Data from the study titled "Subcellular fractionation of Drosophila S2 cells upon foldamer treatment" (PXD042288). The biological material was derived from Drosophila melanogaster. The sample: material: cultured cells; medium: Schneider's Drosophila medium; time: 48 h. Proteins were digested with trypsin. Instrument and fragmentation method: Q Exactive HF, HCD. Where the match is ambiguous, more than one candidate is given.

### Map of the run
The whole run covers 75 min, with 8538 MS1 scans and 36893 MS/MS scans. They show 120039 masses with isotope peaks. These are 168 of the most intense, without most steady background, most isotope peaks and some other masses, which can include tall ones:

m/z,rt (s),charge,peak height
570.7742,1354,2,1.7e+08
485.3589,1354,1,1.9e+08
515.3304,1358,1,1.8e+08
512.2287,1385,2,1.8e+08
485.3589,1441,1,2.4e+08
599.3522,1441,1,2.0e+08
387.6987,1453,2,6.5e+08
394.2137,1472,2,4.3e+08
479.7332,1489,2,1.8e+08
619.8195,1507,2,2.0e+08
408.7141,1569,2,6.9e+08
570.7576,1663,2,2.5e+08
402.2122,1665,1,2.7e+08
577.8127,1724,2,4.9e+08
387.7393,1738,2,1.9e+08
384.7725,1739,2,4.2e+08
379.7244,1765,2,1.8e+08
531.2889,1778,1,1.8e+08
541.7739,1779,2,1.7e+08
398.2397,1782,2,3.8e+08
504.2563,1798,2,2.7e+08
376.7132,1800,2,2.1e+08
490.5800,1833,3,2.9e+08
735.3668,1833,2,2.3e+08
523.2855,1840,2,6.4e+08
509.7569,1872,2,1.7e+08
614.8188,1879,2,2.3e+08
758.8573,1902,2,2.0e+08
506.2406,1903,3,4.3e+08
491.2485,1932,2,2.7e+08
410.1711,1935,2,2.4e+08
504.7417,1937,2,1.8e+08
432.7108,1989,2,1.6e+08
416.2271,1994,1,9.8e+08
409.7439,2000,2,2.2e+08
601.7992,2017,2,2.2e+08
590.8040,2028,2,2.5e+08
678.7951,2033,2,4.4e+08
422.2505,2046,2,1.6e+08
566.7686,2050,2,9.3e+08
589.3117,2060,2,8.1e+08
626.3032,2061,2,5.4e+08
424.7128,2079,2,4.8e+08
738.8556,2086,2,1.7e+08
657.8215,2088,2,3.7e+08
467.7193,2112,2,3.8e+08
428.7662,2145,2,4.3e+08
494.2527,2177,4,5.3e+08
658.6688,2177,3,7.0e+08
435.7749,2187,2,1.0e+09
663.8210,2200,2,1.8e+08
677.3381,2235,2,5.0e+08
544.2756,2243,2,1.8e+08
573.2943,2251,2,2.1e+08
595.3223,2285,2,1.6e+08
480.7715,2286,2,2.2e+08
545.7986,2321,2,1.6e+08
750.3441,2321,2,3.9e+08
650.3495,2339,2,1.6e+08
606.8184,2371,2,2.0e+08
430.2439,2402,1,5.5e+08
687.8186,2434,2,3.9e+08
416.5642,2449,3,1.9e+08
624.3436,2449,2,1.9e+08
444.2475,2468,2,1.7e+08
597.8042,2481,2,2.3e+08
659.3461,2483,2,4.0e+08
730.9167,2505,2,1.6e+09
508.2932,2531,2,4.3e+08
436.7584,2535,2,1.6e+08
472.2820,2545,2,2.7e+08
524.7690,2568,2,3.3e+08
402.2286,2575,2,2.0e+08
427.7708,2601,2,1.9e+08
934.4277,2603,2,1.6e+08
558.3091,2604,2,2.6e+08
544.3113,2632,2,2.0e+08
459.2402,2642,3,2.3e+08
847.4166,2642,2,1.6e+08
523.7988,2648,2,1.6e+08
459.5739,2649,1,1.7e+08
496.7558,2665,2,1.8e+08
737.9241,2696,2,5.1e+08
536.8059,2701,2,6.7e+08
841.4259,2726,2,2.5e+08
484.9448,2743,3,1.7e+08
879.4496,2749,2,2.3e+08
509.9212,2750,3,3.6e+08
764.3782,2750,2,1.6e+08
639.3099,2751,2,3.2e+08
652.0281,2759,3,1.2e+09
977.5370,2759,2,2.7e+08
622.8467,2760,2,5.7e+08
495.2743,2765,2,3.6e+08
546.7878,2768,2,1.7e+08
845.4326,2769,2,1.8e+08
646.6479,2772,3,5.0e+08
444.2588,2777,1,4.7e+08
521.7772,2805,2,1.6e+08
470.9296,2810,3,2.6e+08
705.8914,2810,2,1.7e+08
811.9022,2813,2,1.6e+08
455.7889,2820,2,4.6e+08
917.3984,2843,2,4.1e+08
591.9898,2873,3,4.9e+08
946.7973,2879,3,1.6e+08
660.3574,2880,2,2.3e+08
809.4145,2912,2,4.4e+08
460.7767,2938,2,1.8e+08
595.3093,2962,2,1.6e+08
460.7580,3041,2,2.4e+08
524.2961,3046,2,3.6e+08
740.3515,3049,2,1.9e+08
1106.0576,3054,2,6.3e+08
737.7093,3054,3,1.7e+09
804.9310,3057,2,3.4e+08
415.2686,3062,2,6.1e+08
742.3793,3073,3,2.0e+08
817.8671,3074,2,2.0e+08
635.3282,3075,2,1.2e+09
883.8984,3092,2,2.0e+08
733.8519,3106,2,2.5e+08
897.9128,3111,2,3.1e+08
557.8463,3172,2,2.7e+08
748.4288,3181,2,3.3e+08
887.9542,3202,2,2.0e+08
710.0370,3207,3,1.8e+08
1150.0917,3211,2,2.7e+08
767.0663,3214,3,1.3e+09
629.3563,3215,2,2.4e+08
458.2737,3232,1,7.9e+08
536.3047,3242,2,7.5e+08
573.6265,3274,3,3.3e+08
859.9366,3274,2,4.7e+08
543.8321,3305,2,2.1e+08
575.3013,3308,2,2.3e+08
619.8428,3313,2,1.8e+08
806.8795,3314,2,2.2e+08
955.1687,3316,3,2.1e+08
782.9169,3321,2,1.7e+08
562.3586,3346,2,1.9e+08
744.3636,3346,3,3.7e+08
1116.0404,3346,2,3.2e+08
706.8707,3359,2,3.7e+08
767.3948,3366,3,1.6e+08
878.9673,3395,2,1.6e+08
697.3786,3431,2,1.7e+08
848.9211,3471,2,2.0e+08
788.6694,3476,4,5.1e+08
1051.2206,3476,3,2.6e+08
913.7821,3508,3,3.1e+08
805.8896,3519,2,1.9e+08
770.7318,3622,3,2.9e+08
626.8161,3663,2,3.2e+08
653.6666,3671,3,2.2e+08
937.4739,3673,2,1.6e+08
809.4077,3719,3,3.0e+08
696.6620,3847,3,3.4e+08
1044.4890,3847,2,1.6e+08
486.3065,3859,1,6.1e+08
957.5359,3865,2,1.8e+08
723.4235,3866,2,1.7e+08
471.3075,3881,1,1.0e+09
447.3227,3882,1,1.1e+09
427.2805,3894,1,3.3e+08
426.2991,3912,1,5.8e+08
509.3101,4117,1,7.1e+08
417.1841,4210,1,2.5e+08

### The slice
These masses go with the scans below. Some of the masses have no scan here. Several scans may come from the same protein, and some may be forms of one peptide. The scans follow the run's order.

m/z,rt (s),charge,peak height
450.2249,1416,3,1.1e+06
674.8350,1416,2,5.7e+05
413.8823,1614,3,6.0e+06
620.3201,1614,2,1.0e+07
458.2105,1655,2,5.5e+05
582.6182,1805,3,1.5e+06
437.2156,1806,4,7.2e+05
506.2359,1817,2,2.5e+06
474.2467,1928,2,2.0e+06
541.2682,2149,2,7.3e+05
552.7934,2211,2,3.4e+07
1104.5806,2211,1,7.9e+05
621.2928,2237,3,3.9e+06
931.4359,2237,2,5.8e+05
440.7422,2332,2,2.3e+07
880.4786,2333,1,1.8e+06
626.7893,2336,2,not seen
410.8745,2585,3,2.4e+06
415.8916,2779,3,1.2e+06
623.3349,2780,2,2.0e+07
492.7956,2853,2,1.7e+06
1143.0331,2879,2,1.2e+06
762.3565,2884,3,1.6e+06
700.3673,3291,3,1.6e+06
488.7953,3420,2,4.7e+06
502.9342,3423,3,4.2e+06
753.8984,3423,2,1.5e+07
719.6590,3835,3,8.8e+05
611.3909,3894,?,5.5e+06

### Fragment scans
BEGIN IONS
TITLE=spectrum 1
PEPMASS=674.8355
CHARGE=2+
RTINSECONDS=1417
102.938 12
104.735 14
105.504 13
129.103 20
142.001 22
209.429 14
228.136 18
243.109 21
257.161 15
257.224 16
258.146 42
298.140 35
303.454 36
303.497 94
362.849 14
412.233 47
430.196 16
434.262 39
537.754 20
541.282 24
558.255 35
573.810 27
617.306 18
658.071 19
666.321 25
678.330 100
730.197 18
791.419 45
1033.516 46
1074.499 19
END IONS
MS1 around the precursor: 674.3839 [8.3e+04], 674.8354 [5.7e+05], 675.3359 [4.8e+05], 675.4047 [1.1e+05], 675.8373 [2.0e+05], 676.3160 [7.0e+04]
Assigned peaks: 678.330 is y_5, 412.233 is y_3, 1033.516 is y_8, 791.419 is y_6, 258.146 is y_2-NH3, 298.140 is b_3-H2O, 558.255 is b_5, 573.810 is y_9++, 666.321 is precursor-NH3++, 541.282 is y_4, 243.109 is int. NQ, 129.103 is y_1-H2O, 537.754 is b_9++, 1074.499 is b_9, 228.136 is int. LN, 430.196 is b_4, 257.161 is y_2-H2O
Likeliest peptide: DSLNQIHEHQK (99%)
Protein: DNA replication licensing factor Mcm7 (Mcm7, Q9XYU0)

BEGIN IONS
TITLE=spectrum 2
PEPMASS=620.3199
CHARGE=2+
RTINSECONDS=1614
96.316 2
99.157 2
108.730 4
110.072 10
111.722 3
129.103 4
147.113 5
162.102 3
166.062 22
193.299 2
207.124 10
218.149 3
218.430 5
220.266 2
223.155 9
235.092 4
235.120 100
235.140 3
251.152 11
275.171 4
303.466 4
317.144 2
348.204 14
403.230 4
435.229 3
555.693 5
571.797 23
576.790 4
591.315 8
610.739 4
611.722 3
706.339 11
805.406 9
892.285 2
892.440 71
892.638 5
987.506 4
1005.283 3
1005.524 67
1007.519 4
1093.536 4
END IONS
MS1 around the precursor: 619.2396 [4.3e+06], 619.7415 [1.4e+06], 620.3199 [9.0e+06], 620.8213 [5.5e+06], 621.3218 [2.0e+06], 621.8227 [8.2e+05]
Assigned peaks: 235.120 is b_2, 892.440 is y_9, 1005.524 is y_10, 571.797 is y_11++, 348.204 is b_3, 251.152 is int. HI, 706.339 is y_7, 110.072 is imm(H), 207.124 is a_2, 805.406 is y_8, 223.155 is int. HI-CO, 591.315 is y_6, 147.113 is y_1, 275.171 is y_3, 403.230 is y_4, 1093.536 is b_11, 129.103 is y_1-H2O, 987.506 is y_10-H2O, 218.149 is y_2, 317.144 is int. TSQ
Likeliest peptide: PHISVDTSQGAK (99%)
Protein: Endoplasmic reticulum chaperone BiP (Hsc70-3, P29844)

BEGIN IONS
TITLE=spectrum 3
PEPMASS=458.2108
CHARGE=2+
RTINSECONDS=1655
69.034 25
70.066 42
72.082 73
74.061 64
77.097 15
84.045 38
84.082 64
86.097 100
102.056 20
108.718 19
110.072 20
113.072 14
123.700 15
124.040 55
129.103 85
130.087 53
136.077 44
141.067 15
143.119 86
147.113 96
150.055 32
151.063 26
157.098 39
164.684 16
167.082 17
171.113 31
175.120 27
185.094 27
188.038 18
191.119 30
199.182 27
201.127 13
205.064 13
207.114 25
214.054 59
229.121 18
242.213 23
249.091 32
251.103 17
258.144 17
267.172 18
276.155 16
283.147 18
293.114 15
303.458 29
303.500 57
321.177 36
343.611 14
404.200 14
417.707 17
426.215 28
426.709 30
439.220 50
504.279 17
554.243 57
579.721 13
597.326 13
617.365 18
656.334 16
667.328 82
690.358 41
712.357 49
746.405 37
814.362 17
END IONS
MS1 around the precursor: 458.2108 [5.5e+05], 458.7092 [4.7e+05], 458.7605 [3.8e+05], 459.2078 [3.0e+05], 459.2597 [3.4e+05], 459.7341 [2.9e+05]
Assigned peaks: 86.097 is imm(L/I), 147.113 is y_1, 129.103 is y_1-H2O, 667.328 is y_5, 74.061 is a_1, 84.082 is imm(K-NH3), 554.243 is y_4, 130.087 is y_1-NH3, 439.220 is y_3, 136.077 is imm(Y), 84.045 is imm(E-H2O), 249.091 is b_2, 185.094 is b_2-CH4SO, 102.056 is imm(E), 814.362 is y_6, 258.144 is y_2-H2O, 276.155 is y_2
Likeliest peptide: TM(ox)LDYEK (99%)
Protein: FI03861p (CG30392-RA, C4IXZ9)

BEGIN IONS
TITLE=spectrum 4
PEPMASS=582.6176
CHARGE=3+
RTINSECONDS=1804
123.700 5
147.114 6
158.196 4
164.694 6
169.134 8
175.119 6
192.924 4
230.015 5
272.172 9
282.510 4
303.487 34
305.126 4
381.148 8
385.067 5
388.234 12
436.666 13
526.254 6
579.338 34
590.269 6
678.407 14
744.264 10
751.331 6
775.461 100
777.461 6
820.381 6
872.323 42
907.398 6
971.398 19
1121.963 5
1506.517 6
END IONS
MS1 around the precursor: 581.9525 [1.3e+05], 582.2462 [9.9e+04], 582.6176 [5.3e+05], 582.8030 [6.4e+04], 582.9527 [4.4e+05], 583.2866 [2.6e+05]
Assigned peaks: 775.461 is y_7, 872.323 is b_7, 579.338 is y_5, 971.398 is b_8, 678.407 is y_6, 436.666 is b_7++, 388.234 is y_7++, 744.264 is b_6, 272.172 is y_2, 175.119 is y_1, 907.398 is b_8-CH4SO
Likeliest peptide: M(ox)QEHSDQVPVGHIPR (99%)
Protein: DNA replication licensing factor Mcm7 (Mcm7, Q9XYU0)

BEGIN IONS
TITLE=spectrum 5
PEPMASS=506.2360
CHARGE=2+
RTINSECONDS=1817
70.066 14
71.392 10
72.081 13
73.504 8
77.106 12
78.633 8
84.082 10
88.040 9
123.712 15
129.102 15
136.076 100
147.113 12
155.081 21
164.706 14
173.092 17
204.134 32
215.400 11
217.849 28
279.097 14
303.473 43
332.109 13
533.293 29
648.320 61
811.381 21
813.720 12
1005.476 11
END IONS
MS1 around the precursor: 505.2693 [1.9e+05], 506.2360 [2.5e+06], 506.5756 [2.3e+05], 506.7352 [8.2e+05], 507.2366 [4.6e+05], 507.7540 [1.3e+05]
Assigned peaks: 136.076 is imm(Y), 648.320 is y_6, 204.134 is y_2, 533.293 is y_5, 811.381 is y_7, 173.092 is a_2, 129.102 is y_1-H2O, 279.097 is int. YD, 332.109 is int. DDT, 147.113 is y_1, 84.082 is imm(K-NH3), 88.040 is imm(D)
Likeliest peptide: EAYDDTLGK (99%)
Protein: FI03861p (CG30392-RA, C4IXZ9)

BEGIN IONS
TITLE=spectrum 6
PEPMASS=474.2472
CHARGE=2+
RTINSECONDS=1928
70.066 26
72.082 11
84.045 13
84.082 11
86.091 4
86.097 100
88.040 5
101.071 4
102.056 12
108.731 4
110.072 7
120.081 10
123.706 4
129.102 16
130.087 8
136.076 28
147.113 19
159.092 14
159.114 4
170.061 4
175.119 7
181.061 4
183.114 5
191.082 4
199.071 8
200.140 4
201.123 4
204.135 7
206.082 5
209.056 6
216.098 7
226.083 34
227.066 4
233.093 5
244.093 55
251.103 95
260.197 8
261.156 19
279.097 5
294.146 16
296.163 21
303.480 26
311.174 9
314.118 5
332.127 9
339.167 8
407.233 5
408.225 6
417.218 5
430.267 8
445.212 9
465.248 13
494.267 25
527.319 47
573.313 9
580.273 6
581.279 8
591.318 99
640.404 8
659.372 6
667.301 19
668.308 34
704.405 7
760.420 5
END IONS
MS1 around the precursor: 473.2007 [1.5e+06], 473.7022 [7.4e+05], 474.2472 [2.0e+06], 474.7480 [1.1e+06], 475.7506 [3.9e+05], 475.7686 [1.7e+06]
Assigned peaks: 86.097 is imm(L/I), 591.318 is y_5, 244.093 is b_2, 527.319 is y_5-CH4SO, 226.083 is b_2-H2O, 70.066 is imm(P), 494.267 is y_4, 296.163 is y_5++, 147.113 is y_1, 129.102 is y_1-H2O, 84.045 is imm(E-H2O), 102.056 is a_1, 84.082 is imm(K-NH3), 332.127 is int. PSM(ox), 445.212 is int. LPSM(ox), 573.313 is y_5-H2O, 640.404 is y_6-CH4SO, 339.167 is b_3-H2O, 260.197 is y_2, 430.267 is y_4-CH4SO, 130.087 is y_1-NH3, 216.098 is a_2, 704.405 is y_6, 314.118 is int. PSM(ox)-H2O, 407.233 is y_3, 227.066 is b_2-NH3
Likeliest peptide: ENLPSM(ox)LK (99%)
Protein: FI03861p (CG30392-RA, C4IXZ9)
Another precursor seems to contribute: DYSDGFGGK (2+), giving 204.135 is y_2, 261.156 is y_3, 279.097 is b_2, 408.225 is y_4, 465.248 is y_5, 580.273 is y_6, 667.301 is y_7

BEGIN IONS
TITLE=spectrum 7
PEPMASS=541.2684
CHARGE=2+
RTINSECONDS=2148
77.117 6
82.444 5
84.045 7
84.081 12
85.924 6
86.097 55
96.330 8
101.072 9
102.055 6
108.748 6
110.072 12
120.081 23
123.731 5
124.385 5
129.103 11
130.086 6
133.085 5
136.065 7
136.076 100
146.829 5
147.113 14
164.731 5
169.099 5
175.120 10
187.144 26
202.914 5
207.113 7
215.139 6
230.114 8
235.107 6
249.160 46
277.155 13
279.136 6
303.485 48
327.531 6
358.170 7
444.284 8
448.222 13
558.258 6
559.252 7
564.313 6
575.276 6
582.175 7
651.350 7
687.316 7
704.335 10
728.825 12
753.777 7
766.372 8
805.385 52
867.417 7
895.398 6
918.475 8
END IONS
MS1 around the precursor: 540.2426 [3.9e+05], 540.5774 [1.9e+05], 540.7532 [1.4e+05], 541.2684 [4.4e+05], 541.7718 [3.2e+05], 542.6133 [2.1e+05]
Assigned peaks: 136.076 is imm(Y), 86.097 is imm(L/I), 805.385 is y_6, 249.160 is a_2, 187.144 is int. LT-CO, 147.113 is y_1, 277.155 is b_2, 448.222 is y_3, 84.081 is imm(K-NH3), 129.103 is y_1-H2O, 704.335 is y_5, 101.072 is imm(Q), 918.475 is y_7, 230.114 is int. TQ, 84.045 is imm(Q-NH3), 358.170 is int. TQQ, 559.252 is y_4-NH3, 687.316 is y_5-NH3, 558.258 is y_4-H2O, 215.139 is int. LT, 130.086 is y_1-NH3
Likeliest peptide: YLTQQWDK (90%)
Protein: DET1- and DDB1-associated protein 1 (CG6537, Q8IP73)

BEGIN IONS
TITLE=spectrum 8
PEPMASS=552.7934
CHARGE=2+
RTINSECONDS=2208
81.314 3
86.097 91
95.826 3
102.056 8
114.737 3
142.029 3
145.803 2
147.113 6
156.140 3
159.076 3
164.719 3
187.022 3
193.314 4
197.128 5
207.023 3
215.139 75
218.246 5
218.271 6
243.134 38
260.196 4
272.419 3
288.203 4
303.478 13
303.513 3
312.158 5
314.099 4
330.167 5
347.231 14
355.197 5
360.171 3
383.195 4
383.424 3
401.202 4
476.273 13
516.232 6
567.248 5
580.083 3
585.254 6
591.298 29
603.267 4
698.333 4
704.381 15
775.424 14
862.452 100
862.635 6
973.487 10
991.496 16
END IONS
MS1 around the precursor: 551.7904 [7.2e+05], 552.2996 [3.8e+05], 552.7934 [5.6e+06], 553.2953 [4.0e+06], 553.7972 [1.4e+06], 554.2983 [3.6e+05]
Assigned peaks: 862.452 is y_8, 86.097 is imm(L/I), 215.139 is a_2, 243.134 is b_2, 591.298 is y_5, 991.496 is y_9, 704.381 is y_6, 775.424 is y_7, 347.231 is y_3, 476.273 is y_4, 973.487 is y_9-H2O, 102.056 is imm(E), 147.113 is y_1, 330.167 is b_3, 312.158 is b_3-H2O, 401.202 is b_4, 383.195 is b_4-H2O, 260.196 is y_2, 159.076 is int. SA
Likeliest peptide: LESAIDESIK (99%)
Protein: Endoplasmic reticulum chaperone BiP (Hsc70-3, P29844)

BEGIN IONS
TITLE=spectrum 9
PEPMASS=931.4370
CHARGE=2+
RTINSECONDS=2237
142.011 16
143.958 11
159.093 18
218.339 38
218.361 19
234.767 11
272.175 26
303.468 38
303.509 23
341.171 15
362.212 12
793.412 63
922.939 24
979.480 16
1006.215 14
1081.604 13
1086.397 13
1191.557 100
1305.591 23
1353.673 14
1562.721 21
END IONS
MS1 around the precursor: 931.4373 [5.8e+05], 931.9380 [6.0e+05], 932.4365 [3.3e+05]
Assigned peaks: 1191.557 is y_10, 793.412 is y_6, 272.175 is a_2, 1305.591 is y_11, 1562.721 is y_13, 159.093 is imm(W), 979.480 is y_8
Likeliest peptide: WLEQNPDADPEEYKK (90%)
Protein: Endoplasmic reticulum chaperone BiP (Hsc70-3, P29844)

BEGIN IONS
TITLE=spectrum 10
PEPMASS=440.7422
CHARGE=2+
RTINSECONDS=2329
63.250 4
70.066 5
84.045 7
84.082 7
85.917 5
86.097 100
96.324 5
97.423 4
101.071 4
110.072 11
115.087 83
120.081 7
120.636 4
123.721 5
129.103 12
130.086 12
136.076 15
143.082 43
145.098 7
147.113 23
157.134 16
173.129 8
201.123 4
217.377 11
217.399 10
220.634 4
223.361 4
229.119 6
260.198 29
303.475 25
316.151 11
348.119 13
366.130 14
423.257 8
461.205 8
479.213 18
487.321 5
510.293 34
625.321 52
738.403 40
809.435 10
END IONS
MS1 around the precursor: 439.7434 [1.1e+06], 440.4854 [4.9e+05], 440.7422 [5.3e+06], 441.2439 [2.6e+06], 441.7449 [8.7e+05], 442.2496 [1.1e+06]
Assigned peaks: 86.097 is imm(L/I), 115.087 is a_2, 625.321 is y_5, 143.082 is b_2, 738.403 is y_6, 510.293 is y_4, 260.198 is y_2, 147.113 is y_1, 479.213 is int. LDSY, 136.076 is imm(Y), 366.130 is int. DSY, 348.119 is int. DSY-H2O, 129.103 is y_1-H2O, 130.086 is y_1-NH3, 316.151 is int. LDS, 809.435 is y_7, 423.257 is y_3, 84.082 is imm(K-NH3), 229.119 is int. LD, 201.123 is int. LD-CO
Likeliest peptide: AALDSYIK (90%)

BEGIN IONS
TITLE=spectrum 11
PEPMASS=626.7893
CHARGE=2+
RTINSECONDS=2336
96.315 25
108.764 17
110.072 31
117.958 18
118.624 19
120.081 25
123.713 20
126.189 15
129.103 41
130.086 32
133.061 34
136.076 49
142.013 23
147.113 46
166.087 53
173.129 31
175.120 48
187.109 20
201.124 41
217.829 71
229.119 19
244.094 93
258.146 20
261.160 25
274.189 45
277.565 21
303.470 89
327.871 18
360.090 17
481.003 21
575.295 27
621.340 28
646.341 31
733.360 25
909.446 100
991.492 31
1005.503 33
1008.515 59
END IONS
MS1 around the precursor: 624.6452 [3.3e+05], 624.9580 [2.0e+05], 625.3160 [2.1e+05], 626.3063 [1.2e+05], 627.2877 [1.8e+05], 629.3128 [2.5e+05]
Assigned peaks: 175.120 is y_1, 274.189 is y_2, 201.124 is b_2, 173.129 is a_2, 575.295 is y_4, 733.360 is y_6, 258.146 is b_3
Likeliest peptide: LSGDM(ox)SAWDVR (85%)
Protein: LD06095p (IPP, Q7K161)

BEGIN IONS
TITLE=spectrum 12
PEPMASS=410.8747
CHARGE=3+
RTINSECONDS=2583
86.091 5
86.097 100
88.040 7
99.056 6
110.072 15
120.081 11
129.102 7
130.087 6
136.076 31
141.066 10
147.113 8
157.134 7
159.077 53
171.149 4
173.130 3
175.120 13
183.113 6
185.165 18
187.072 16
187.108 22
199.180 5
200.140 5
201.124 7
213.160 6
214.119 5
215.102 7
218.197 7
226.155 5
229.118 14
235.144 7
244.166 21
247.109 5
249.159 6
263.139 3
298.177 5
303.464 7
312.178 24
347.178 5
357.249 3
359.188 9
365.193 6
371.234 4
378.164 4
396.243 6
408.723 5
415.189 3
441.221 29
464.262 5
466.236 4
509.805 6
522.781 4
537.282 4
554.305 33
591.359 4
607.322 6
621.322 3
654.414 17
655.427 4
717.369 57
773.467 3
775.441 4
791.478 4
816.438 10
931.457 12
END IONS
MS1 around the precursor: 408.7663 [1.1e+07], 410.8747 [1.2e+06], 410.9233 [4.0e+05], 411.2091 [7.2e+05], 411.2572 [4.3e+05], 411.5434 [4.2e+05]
Assigned peaks: 86.097 is imm(L/I), 717.369 is y_5, 159.077 is a_2, 554.305 is y_4, 136.076 is imm(Y), 441.221 is y_3, 312.178 is y_2, 187.108 is int. DV-CO, 187.072 is b_2, 110.072 is imm(H), 229.118 is int. LD, 175.120 is y_1, 931.457 is y_7, 816.438 is y_6, 359.188 is y_5++, 215.102 is int. DV, 88.040 is a_1, 201.124 is int. LD-CO, 235.144 is int. VY-CO, 408.723 is y_6++, 522.781 is y_8++, 466.236 is y_7++, 378.164 is int. DVY, 537.282 is y_4-NH3, 263.139 is int. VY
Likeliest peptide: DALDVYIEHR (99%)
Protein: DNA replication licensing factor Mcm7 (Mcm7, Q9XYU0)

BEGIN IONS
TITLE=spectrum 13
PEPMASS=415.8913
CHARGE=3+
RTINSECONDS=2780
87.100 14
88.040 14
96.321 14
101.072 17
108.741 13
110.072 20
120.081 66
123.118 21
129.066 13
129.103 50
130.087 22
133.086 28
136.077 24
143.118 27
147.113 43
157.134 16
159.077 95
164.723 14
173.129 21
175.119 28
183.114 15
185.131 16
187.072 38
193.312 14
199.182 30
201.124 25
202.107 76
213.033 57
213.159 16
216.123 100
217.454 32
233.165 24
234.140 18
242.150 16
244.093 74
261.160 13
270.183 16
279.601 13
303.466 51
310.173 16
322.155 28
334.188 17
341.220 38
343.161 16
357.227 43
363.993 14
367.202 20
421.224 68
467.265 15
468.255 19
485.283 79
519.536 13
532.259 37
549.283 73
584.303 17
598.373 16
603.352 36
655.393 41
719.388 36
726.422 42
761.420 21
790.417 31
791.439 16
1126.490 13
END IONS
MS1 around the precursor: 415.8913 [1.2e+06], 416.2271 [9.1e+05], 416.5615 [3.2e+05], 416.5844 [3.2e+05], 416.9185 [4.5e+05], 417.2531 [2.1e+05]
Assigned peaks: 159.077 is a_2, 485.283 is y_4-CH4SO, 244.093 is b_3, 549.283 is y_4, 421.224 is y_3, 357.227 is y_3-CH4SO, 726.422 is y_7-CH4SO, 655.393 is y_6-CH4SO, 341.220 is int. LQV, 187.072 is b_2, 532.259 is y_4-NH3, 719.388 is y_6, 790.417 is y_7, 175.119 is y_1, 322.155 is y_2, 584.303 is b_7, 101.072 is imm(Q), 270.183 is int. GVI, 343.161 is b_4, 242.150 is int. IAG, 88.040 is a_1
Likeliest peptide: DAGVIAGLQVM(ox)R (99%)
Protein: Endoplasmic reticulum chaperone BiP (Hsc70-3, P29844)

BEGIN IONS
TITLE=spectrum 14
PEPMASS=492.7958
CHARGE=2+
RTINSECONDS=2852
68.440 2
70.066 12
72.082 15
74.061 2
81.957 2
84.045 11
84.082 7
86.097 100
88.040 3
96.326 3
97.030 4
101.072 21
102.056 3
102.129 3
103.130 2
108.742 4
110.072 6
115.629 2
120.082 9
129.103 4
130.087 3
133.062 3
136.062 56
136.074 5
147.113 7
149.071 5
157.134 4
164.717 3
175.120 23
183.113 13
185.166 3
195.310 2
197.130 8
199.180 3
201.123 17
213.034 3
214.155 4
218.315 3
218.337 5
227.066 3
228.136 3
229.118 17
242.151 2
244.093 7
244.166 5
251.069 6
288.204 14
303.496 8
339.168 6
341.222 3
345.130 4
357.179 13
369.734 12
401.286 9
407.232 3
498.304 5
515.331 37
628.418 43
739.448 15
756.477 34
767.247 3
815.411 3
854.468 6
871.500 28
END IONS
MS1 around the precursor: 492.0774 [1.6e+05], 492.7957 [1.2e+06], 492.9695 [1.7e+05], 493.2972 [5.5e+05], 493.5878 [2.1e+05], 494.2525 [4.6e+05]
Assigned peaks: 86.097 is imm(L/I), 628.418 is y_5, 515.331 is y_4, 756.477 is y_6, 871.500 is y_7, 175.120 is y_1, 101.072 is imm(Q), 201.123 is a_2, 229.118 is b_2, 739.448 is y_6-NH3, 288.204 is y_2, 357.179 is b_3, 84.045 is imm(Q-NH3), 401.286 is y_3, 244.093 is int. DQ, 854.468 is y_7-NH3, 339.168 is b_3-H2O, 498.304 is y_4-NH3, 214.155 is int. QL-CO, 341.222 is int. LNL, 228.136 is int. LN, 88.040 is imm(D), 242.151 is int. QL
Likeliest peptide: LDQLNLLR (99%)
Protein: LD06095p (IPP, Q7K161)

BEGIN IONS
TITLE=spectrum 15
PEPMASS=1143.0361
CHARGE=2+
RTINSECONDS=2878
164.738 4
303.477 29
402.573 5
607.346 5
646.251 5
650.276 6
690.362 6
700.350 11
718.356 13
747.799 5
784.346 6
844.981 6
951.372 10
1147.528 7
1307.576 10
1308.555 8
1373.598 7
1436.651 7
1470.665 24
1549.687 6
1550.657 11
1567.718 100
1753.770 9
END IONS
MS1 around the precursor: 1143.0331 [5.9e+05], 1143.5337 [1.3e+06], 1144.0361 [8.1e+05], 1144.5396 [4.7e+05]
Assigned peaks: 1567.718 is y_15, 1470.665 is y_14, 718.356 is b_8, 1550.657 is y_15-NH3, 700.350 is b_8-H2O, 1373.598 is y_13, 1147.528 is y_11, 1549.687 is y_15-H2O, 690.362 is a_8, 784.346 is y_15++
Likeliest peptide: LYQGAGGAPPPEGGDDADLKDEL (60%)
Protein: Endoplasmic reticulum chaperone BiP (Hsc70-3, P29844), if the peptide is right

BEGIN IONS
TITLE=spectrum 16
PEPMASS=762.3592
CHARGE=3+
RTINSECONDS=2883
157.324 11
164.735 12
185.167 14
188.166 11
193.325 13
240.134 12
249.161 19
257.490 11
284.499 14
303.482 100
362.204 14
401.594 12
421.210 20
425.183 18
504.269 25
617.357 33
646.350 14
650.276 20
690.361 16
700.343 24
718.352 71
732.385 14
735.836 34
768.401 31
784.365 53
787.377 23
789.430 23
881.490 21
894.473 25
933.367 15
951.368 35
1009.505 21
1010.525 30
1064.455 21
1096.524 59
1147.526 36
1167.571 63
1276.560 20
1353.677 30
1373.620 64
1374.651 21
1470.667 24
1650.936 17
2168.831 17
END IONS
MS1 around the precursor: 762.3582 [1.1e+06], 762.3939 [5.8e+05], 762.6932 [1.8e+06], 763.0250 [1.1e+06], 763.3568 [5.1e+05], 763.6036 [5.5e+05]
Assigned peaks: 718.352 is b_8, 1373.620 is y_13, 784.365 is y_15++, 1147.526 is y_11, 735.836 is y_14++, 617.357 is y_5, 504.269 is y_4, 700.343 is b_8-H2O, 1470.667 is y_14, 1009.505 is b_11, 421.210 is int. PPPE, 1276.560 is y_12, 249.161 is a_2, 690.361 is a_8, 732.385 is y_6
Likeliest peptide: LYQGAGGAPPPEGGDDADLKDEL (90%)
Protein: Endoplasmic reticulum chaperone BiP (Hsc70-3, P29844)

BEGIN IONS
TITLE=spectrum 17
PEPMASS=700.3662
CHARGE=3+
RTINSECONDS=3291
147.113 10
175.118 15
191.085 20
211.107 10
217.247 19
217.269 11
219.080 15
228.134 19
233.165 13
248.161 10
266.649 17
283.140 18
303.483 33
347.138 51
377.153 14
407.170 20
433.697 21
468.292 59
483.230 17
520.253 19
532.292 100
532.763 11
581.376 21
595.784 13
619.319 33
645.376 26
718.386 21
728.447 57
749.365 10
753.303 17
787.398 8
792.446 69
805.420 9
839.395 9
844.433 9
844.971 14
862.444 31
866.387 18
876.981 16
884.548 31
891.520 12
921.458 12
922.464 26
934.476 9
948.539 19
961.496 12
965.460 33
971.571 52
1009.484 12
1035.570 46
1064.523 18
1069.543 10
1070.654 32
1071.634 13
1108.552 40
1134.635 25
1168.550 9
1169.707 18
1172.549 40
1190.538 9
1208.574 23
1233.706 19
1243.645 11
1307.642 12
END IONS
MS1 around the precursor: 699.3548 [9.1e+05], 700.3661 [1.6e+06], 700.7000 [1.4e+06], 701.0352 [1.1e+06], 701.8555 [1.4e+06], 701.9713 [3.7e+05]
Assigned peaks: 532.292 is y_4, 792.446 is y_6, 468.292 is y_4-CH4SO, 728.447 is y_6-CH4SO, 971.571 is y_9-CH4SO, 347.138 is b_3, 1035.570 is y_9, 965.460 is b_9, 619.319 is int. PGDHIV, 645.376 is y_5, 1134.635 is y_10, 1208.574 is b_12, 581.376 is y_5-CH4SO, 433.697 is b_8++, 191.085 is a_2, 407.170 is int. PGDH, 520.253 is int. PGDHI, 1233.706 is y_11, 948.539 is y_8, 1169.707 is y_11-CH4SO, 283.140 is b_3-CH4SO, 866.387 is b_8, 1064.523 is b_10, 753.303 is b_7, 266.649 is y_4++, 483.230 is b_9++, 876.981 is y_16++, 175.118 is y_1, 219.080 is b_2, 377.153 is b_7++, 595.784 is b_12-H2O++, 1307.642 is b_13, 891.520 is y_7, 532.763 is b_10++, 1243.645 is b_13-CH4SO
Likeliest peptide: M(ox)AQPGDHIVVSGVFLPLM(ox)R (99%)
Protein: DNA replication licensing factor Mcm7 (Mcm7, Q9XYU0)

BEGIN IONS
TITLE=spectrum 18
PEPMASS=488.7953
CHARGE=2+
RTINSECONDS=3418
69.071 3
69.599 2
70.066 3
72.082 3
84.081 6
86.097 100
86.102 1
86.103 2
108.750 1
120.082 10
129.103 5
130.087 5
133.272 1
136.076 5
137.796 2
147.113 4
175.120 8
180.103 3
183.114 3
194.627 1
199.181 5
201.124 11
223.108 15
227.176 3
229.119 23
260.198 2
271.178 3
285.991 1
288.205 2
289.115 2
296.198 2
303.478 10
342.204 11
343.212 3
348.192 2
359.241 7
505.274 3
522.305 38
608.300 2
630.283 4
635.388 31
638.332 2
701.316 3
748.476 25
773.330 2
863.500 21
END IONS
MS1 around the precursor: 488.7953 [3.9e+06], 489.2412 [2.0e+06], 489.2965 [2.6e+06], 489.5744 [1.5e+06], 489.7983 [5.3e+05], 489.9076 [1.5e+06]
Assigned peaks: 86.097 is imm(L/I), 522.305 is y_4, 635.388 is y_5, 748.476 is y_6, 229.119 is b_2, 863.500 is y_7, 201.124 is a_2, 342.204 is b_3, 175.120 is y_1, 359.241 is y_3, 136.076 is imm(Y), 199.181 is int. IL-CO, 227.176 is int. IL, 505.274 is y_4-NH3, 271.178 is y_2-NH3, 348.192 is int. LYA, 288.205 is y_2
Likeliest peptide: IDILYALR (99%)
Protein: FI03861p (CG30392-RA, C4IXZ9)

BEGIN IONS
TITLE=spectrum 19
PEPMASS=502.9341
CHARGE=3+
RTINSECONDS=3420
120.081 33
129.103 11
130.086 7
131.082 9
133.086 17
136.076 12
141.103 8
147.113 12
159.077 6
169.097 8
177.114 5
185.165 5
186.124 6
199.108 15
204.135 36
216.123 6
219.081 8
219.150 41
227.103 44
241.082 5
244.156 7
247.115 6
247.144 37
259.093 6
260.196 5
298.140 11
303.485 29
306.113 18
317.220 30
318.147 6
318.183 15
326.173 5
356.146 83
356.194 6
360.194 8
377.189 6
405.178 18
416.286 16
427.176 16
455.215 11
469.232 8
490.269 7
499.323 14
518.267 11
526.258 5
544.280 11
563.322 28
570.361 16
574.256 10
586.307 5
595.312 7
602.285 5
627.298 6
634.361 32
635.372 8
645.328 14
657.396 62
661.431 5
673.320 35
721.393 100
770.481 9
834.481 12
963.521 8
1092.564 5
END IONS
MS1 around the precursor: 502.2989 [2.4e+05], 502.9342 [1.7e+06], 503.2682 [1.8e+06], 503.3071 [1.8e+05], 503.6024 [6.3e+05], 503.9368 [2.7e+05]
Assigned peaks: 721.393 is y_7, 356.146 is int. PEE, 657.396 is y_7-CH4SO, 227.103 is int. PE, 219.150 is a_2, 247.144 is b_2, 204.135 is y_2, 673.320 is b_6, 120.081 is imm(F), 634.361 is y_6, 317.220 is y_3, 563.322 is y_5, 306.113 is int. SAM(ox), 570.361 is y_6-CH4SO, 416.286 is y_4, 318.183 is b_3, 199.108 is int. PE-CO, 645.328 is a_6, 499.323 is y_5-CH4SO, 147.113 is y_1, 834.481 is y_8, 298.140 is int. APE, 544.280 is b_5, 129.103 is y_1-H2O, 770.481 is y_8-CH4SO, 131.082 is int. SA-CO, 963.521 is y_9, 141.103 is int. AP-CO, 469.232 is int. PEEI, 360.194 is int. M(ox)VL, 169.097 is int. AP, 219.081 is int. AM(ox), 130.086 is y_1-NH3, 595.312 is y_11++, 159.077 is int. SA, 627.298 is int. PEEISA, 259.093 is int. EE, 318.147 is int. AM(ox)V, 186.124 is y_2-H2O, 586.307 is y_11-H2O++, 1092.564 is y_10, 241.082 is int. EE-H2O
Likeliest peptide: VFAPEEISAM(ox)VLGK (99%)
Protein: Endoplasmic reticulum chaperone BiP (Hsc70-3, P29844)

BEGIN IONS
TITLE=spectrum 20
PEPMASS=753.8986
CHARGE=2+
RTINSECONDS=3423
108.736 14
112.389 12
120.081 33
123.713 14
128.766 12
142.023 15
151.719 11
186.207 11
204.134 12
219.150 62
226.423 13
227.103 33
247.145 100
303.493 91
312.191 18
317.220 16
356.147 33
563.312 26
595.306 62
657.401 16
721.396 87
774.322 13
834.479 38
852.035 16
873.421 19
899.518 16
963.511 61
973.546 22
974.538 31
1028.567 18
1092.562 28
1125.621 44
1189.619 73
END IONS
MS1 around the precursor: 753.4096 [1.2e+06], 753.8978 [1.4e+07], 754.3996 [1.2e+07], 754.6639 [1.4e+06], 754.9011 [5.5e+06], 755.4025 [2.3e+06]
Same neutral mass as scan 19, at another charge and at about the same time. The peaks in common include that scan's y_2, y_3, y_5, y_7, y_8, y_9, y_10 and y_11++.
Assigned peaks: 247.145 is b_2, 721.396 is y_7, 1189.619 is y_11, 595.306 is y_11++, 219.150 is a_2, 963.511 is y_9, 1125.621 is y_11-CH4SO, 834.479 is y_8, 227.103 is int. PE, 356.147 is int. PEE, 120.081 is imm(F), 1092.562 is y_10, 563.312 is y_5, 873.421 is b_8, 1028.567 is y_10-CH4SO, 317.220 is y_3, 899.518 is y_9-CH4SO, 204.134 is y_2
Likeliest peptide: VFAPEEISAM(ox)VLGK (99%)
Protein: Endoplasmic reticulum chaperone BiP (Hsc70-3, P29844)

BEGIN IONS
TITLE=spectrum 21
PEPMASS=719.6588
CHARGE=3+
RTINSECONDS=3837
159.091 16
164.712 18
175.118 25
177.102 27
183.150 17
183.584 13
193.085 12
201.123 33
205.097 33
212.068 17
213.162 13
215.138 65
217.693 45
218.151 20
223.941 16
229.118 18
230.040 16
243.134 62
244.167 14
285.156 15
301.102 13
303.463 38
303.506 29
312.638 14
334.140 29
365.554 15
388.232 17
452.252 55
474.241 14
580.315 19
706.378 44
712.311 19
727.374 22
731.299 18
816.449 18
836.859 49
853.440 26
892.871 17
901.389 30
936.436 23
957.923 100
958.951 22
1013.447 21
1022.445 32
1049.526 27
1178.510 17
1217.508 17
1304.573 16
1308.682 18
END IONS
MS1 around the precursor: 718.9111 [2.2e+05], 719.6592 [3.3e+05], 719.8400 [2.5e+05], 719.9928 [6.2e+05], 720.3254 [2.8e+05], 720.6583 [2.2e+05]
Assigned peaks: 957.923 is y_16++, 215.138 is a_2, 243.134 is b_2, 836.859 is y_14++, 706.378 is y_6, 1022.445 is y_17++, 901.389 is y_15++, 853.440 is y_7, 175.118 is y_1, 1013.447 is y_17-H2O++, 892.871 is y_15-NH3++
Likeliest peptide: IEIESFFEGDDFSETLTR with a sodium ion in place of a proton (+21.982 Da); the site is not settled (40%)
Protein: Endoplasmic reticulum chaperone BiP (Hsc70-3, P29844), if the peptide is right

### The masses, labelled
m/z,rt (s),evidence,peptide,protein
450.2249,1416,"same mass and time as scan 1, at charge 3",DSLNQIHEHQK,Mcm7
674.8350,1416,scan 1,DSLNQIHEHQK,Mcm7
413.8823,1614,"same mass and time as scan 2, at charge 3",PHISVDTSQGAK,Hsc70-3
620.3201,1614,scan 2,PHISVDTSQGAK,Hsc70-3
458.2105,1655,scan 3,TM(ox)LDYEK,FI03861p (C4IXZ9)
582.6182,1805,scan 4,M(ox)QEHSDQVPVGHIPR,Mcm7
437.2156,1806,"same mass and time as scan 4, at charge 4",M(ox)QEHSDQVPVGHIPR,Mcm7
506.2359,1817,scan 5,EAYDDTLGK,FI03861p (C4IXZ9)
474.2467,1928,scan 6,ENLPSM(ox)LK,FI03861p (C4IXZ9)
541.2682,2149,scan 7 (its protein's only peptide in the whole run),YLTQQWDK,DET1- and DDB1-associated protein 1 (Q8IP73) (rests on one peptide)
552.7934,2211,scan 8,LESAIDESIK,Hsc70-3
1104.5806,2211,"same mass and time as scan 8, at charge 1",LESAIDESIK,Hsc70-3
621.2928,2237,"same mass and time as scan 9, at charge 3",WLEQNPDADPEEYKK,Hsc70-3
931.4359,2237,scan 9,WLEQNPDADPEEYKK,Hsc70-3
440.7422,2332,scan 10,AALDSYIK,-
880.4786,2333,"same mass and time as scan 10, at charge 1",AALDSYIK,-
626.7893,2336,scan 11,LSGDM(ox)SAWDVR,IPP
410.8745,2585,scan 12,DALDVYIEHR,Mcm7
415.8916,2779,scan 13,DAGVIAGLQVM(ox)R,Hsc70-3
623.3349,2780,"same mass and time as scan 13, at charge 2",DAGVIAGLQVM(ox)R,Hsc70-3
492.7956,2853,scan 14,LDQLNLLR,IPP
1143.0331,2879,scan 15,LYQGAGGAPPPEGGDDADLKDEL (uncertain),"Hsc70-3, if the peptide is right"
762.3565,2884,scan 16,LYQGAGGAPPPEGGDDADLKDEL,Hsc70-3
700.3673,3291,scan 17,M(ox)AQPGDHIVVSGVFLPLM(ox)R,Mcm7
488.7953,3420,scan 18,IDILYALR,FI03861p (C4IXZ9)
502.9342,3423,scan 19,VFAPEEISAM(ox)VLGK,Hsc70-3
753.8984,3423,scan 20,VFAPEEISAM(ox)VLGK,Hsc70-3
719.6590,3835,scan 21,IEIESFFEGDDFSETLTR with a sodium ion in place of a proton (+21.982 Da); the site is not settled (only a guess),"Hsc70-3, if the peptide is right"
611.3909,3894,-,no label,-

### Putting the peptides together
- Scans 1, 4, 12 and 17: 4 peptides of DNA replication licensing factor Mcm7 (Mcm7, Q9XYU0). These scans cover residues 97-106, 237-251, 264-282 and 642-652 of its 720 residues.
- Scans 2, 8, 9, 13, 16, 19 and 20: 6 peptides of Endoplasmic reticulum chaperone BiP (Hsc70-3, P29844). These scans cover residues 127-152, 186-197, 594-618 and 634-656 of its 656 residues. Scans 15 and 21 may belong here too.
- Scans 3, 5, 6 and 18: 4 peptides of FI03861p (CG30392-RA, C4IXZ9). These scans cover residues 81-88, 103-109, 158-166 and 202-209 of its 231 residues.
- Scans 11 and 14: 2 peptides of LD06095p (IPP, Q7K161). These scans cover residues 197-207 and 221-228 of its 357 residues.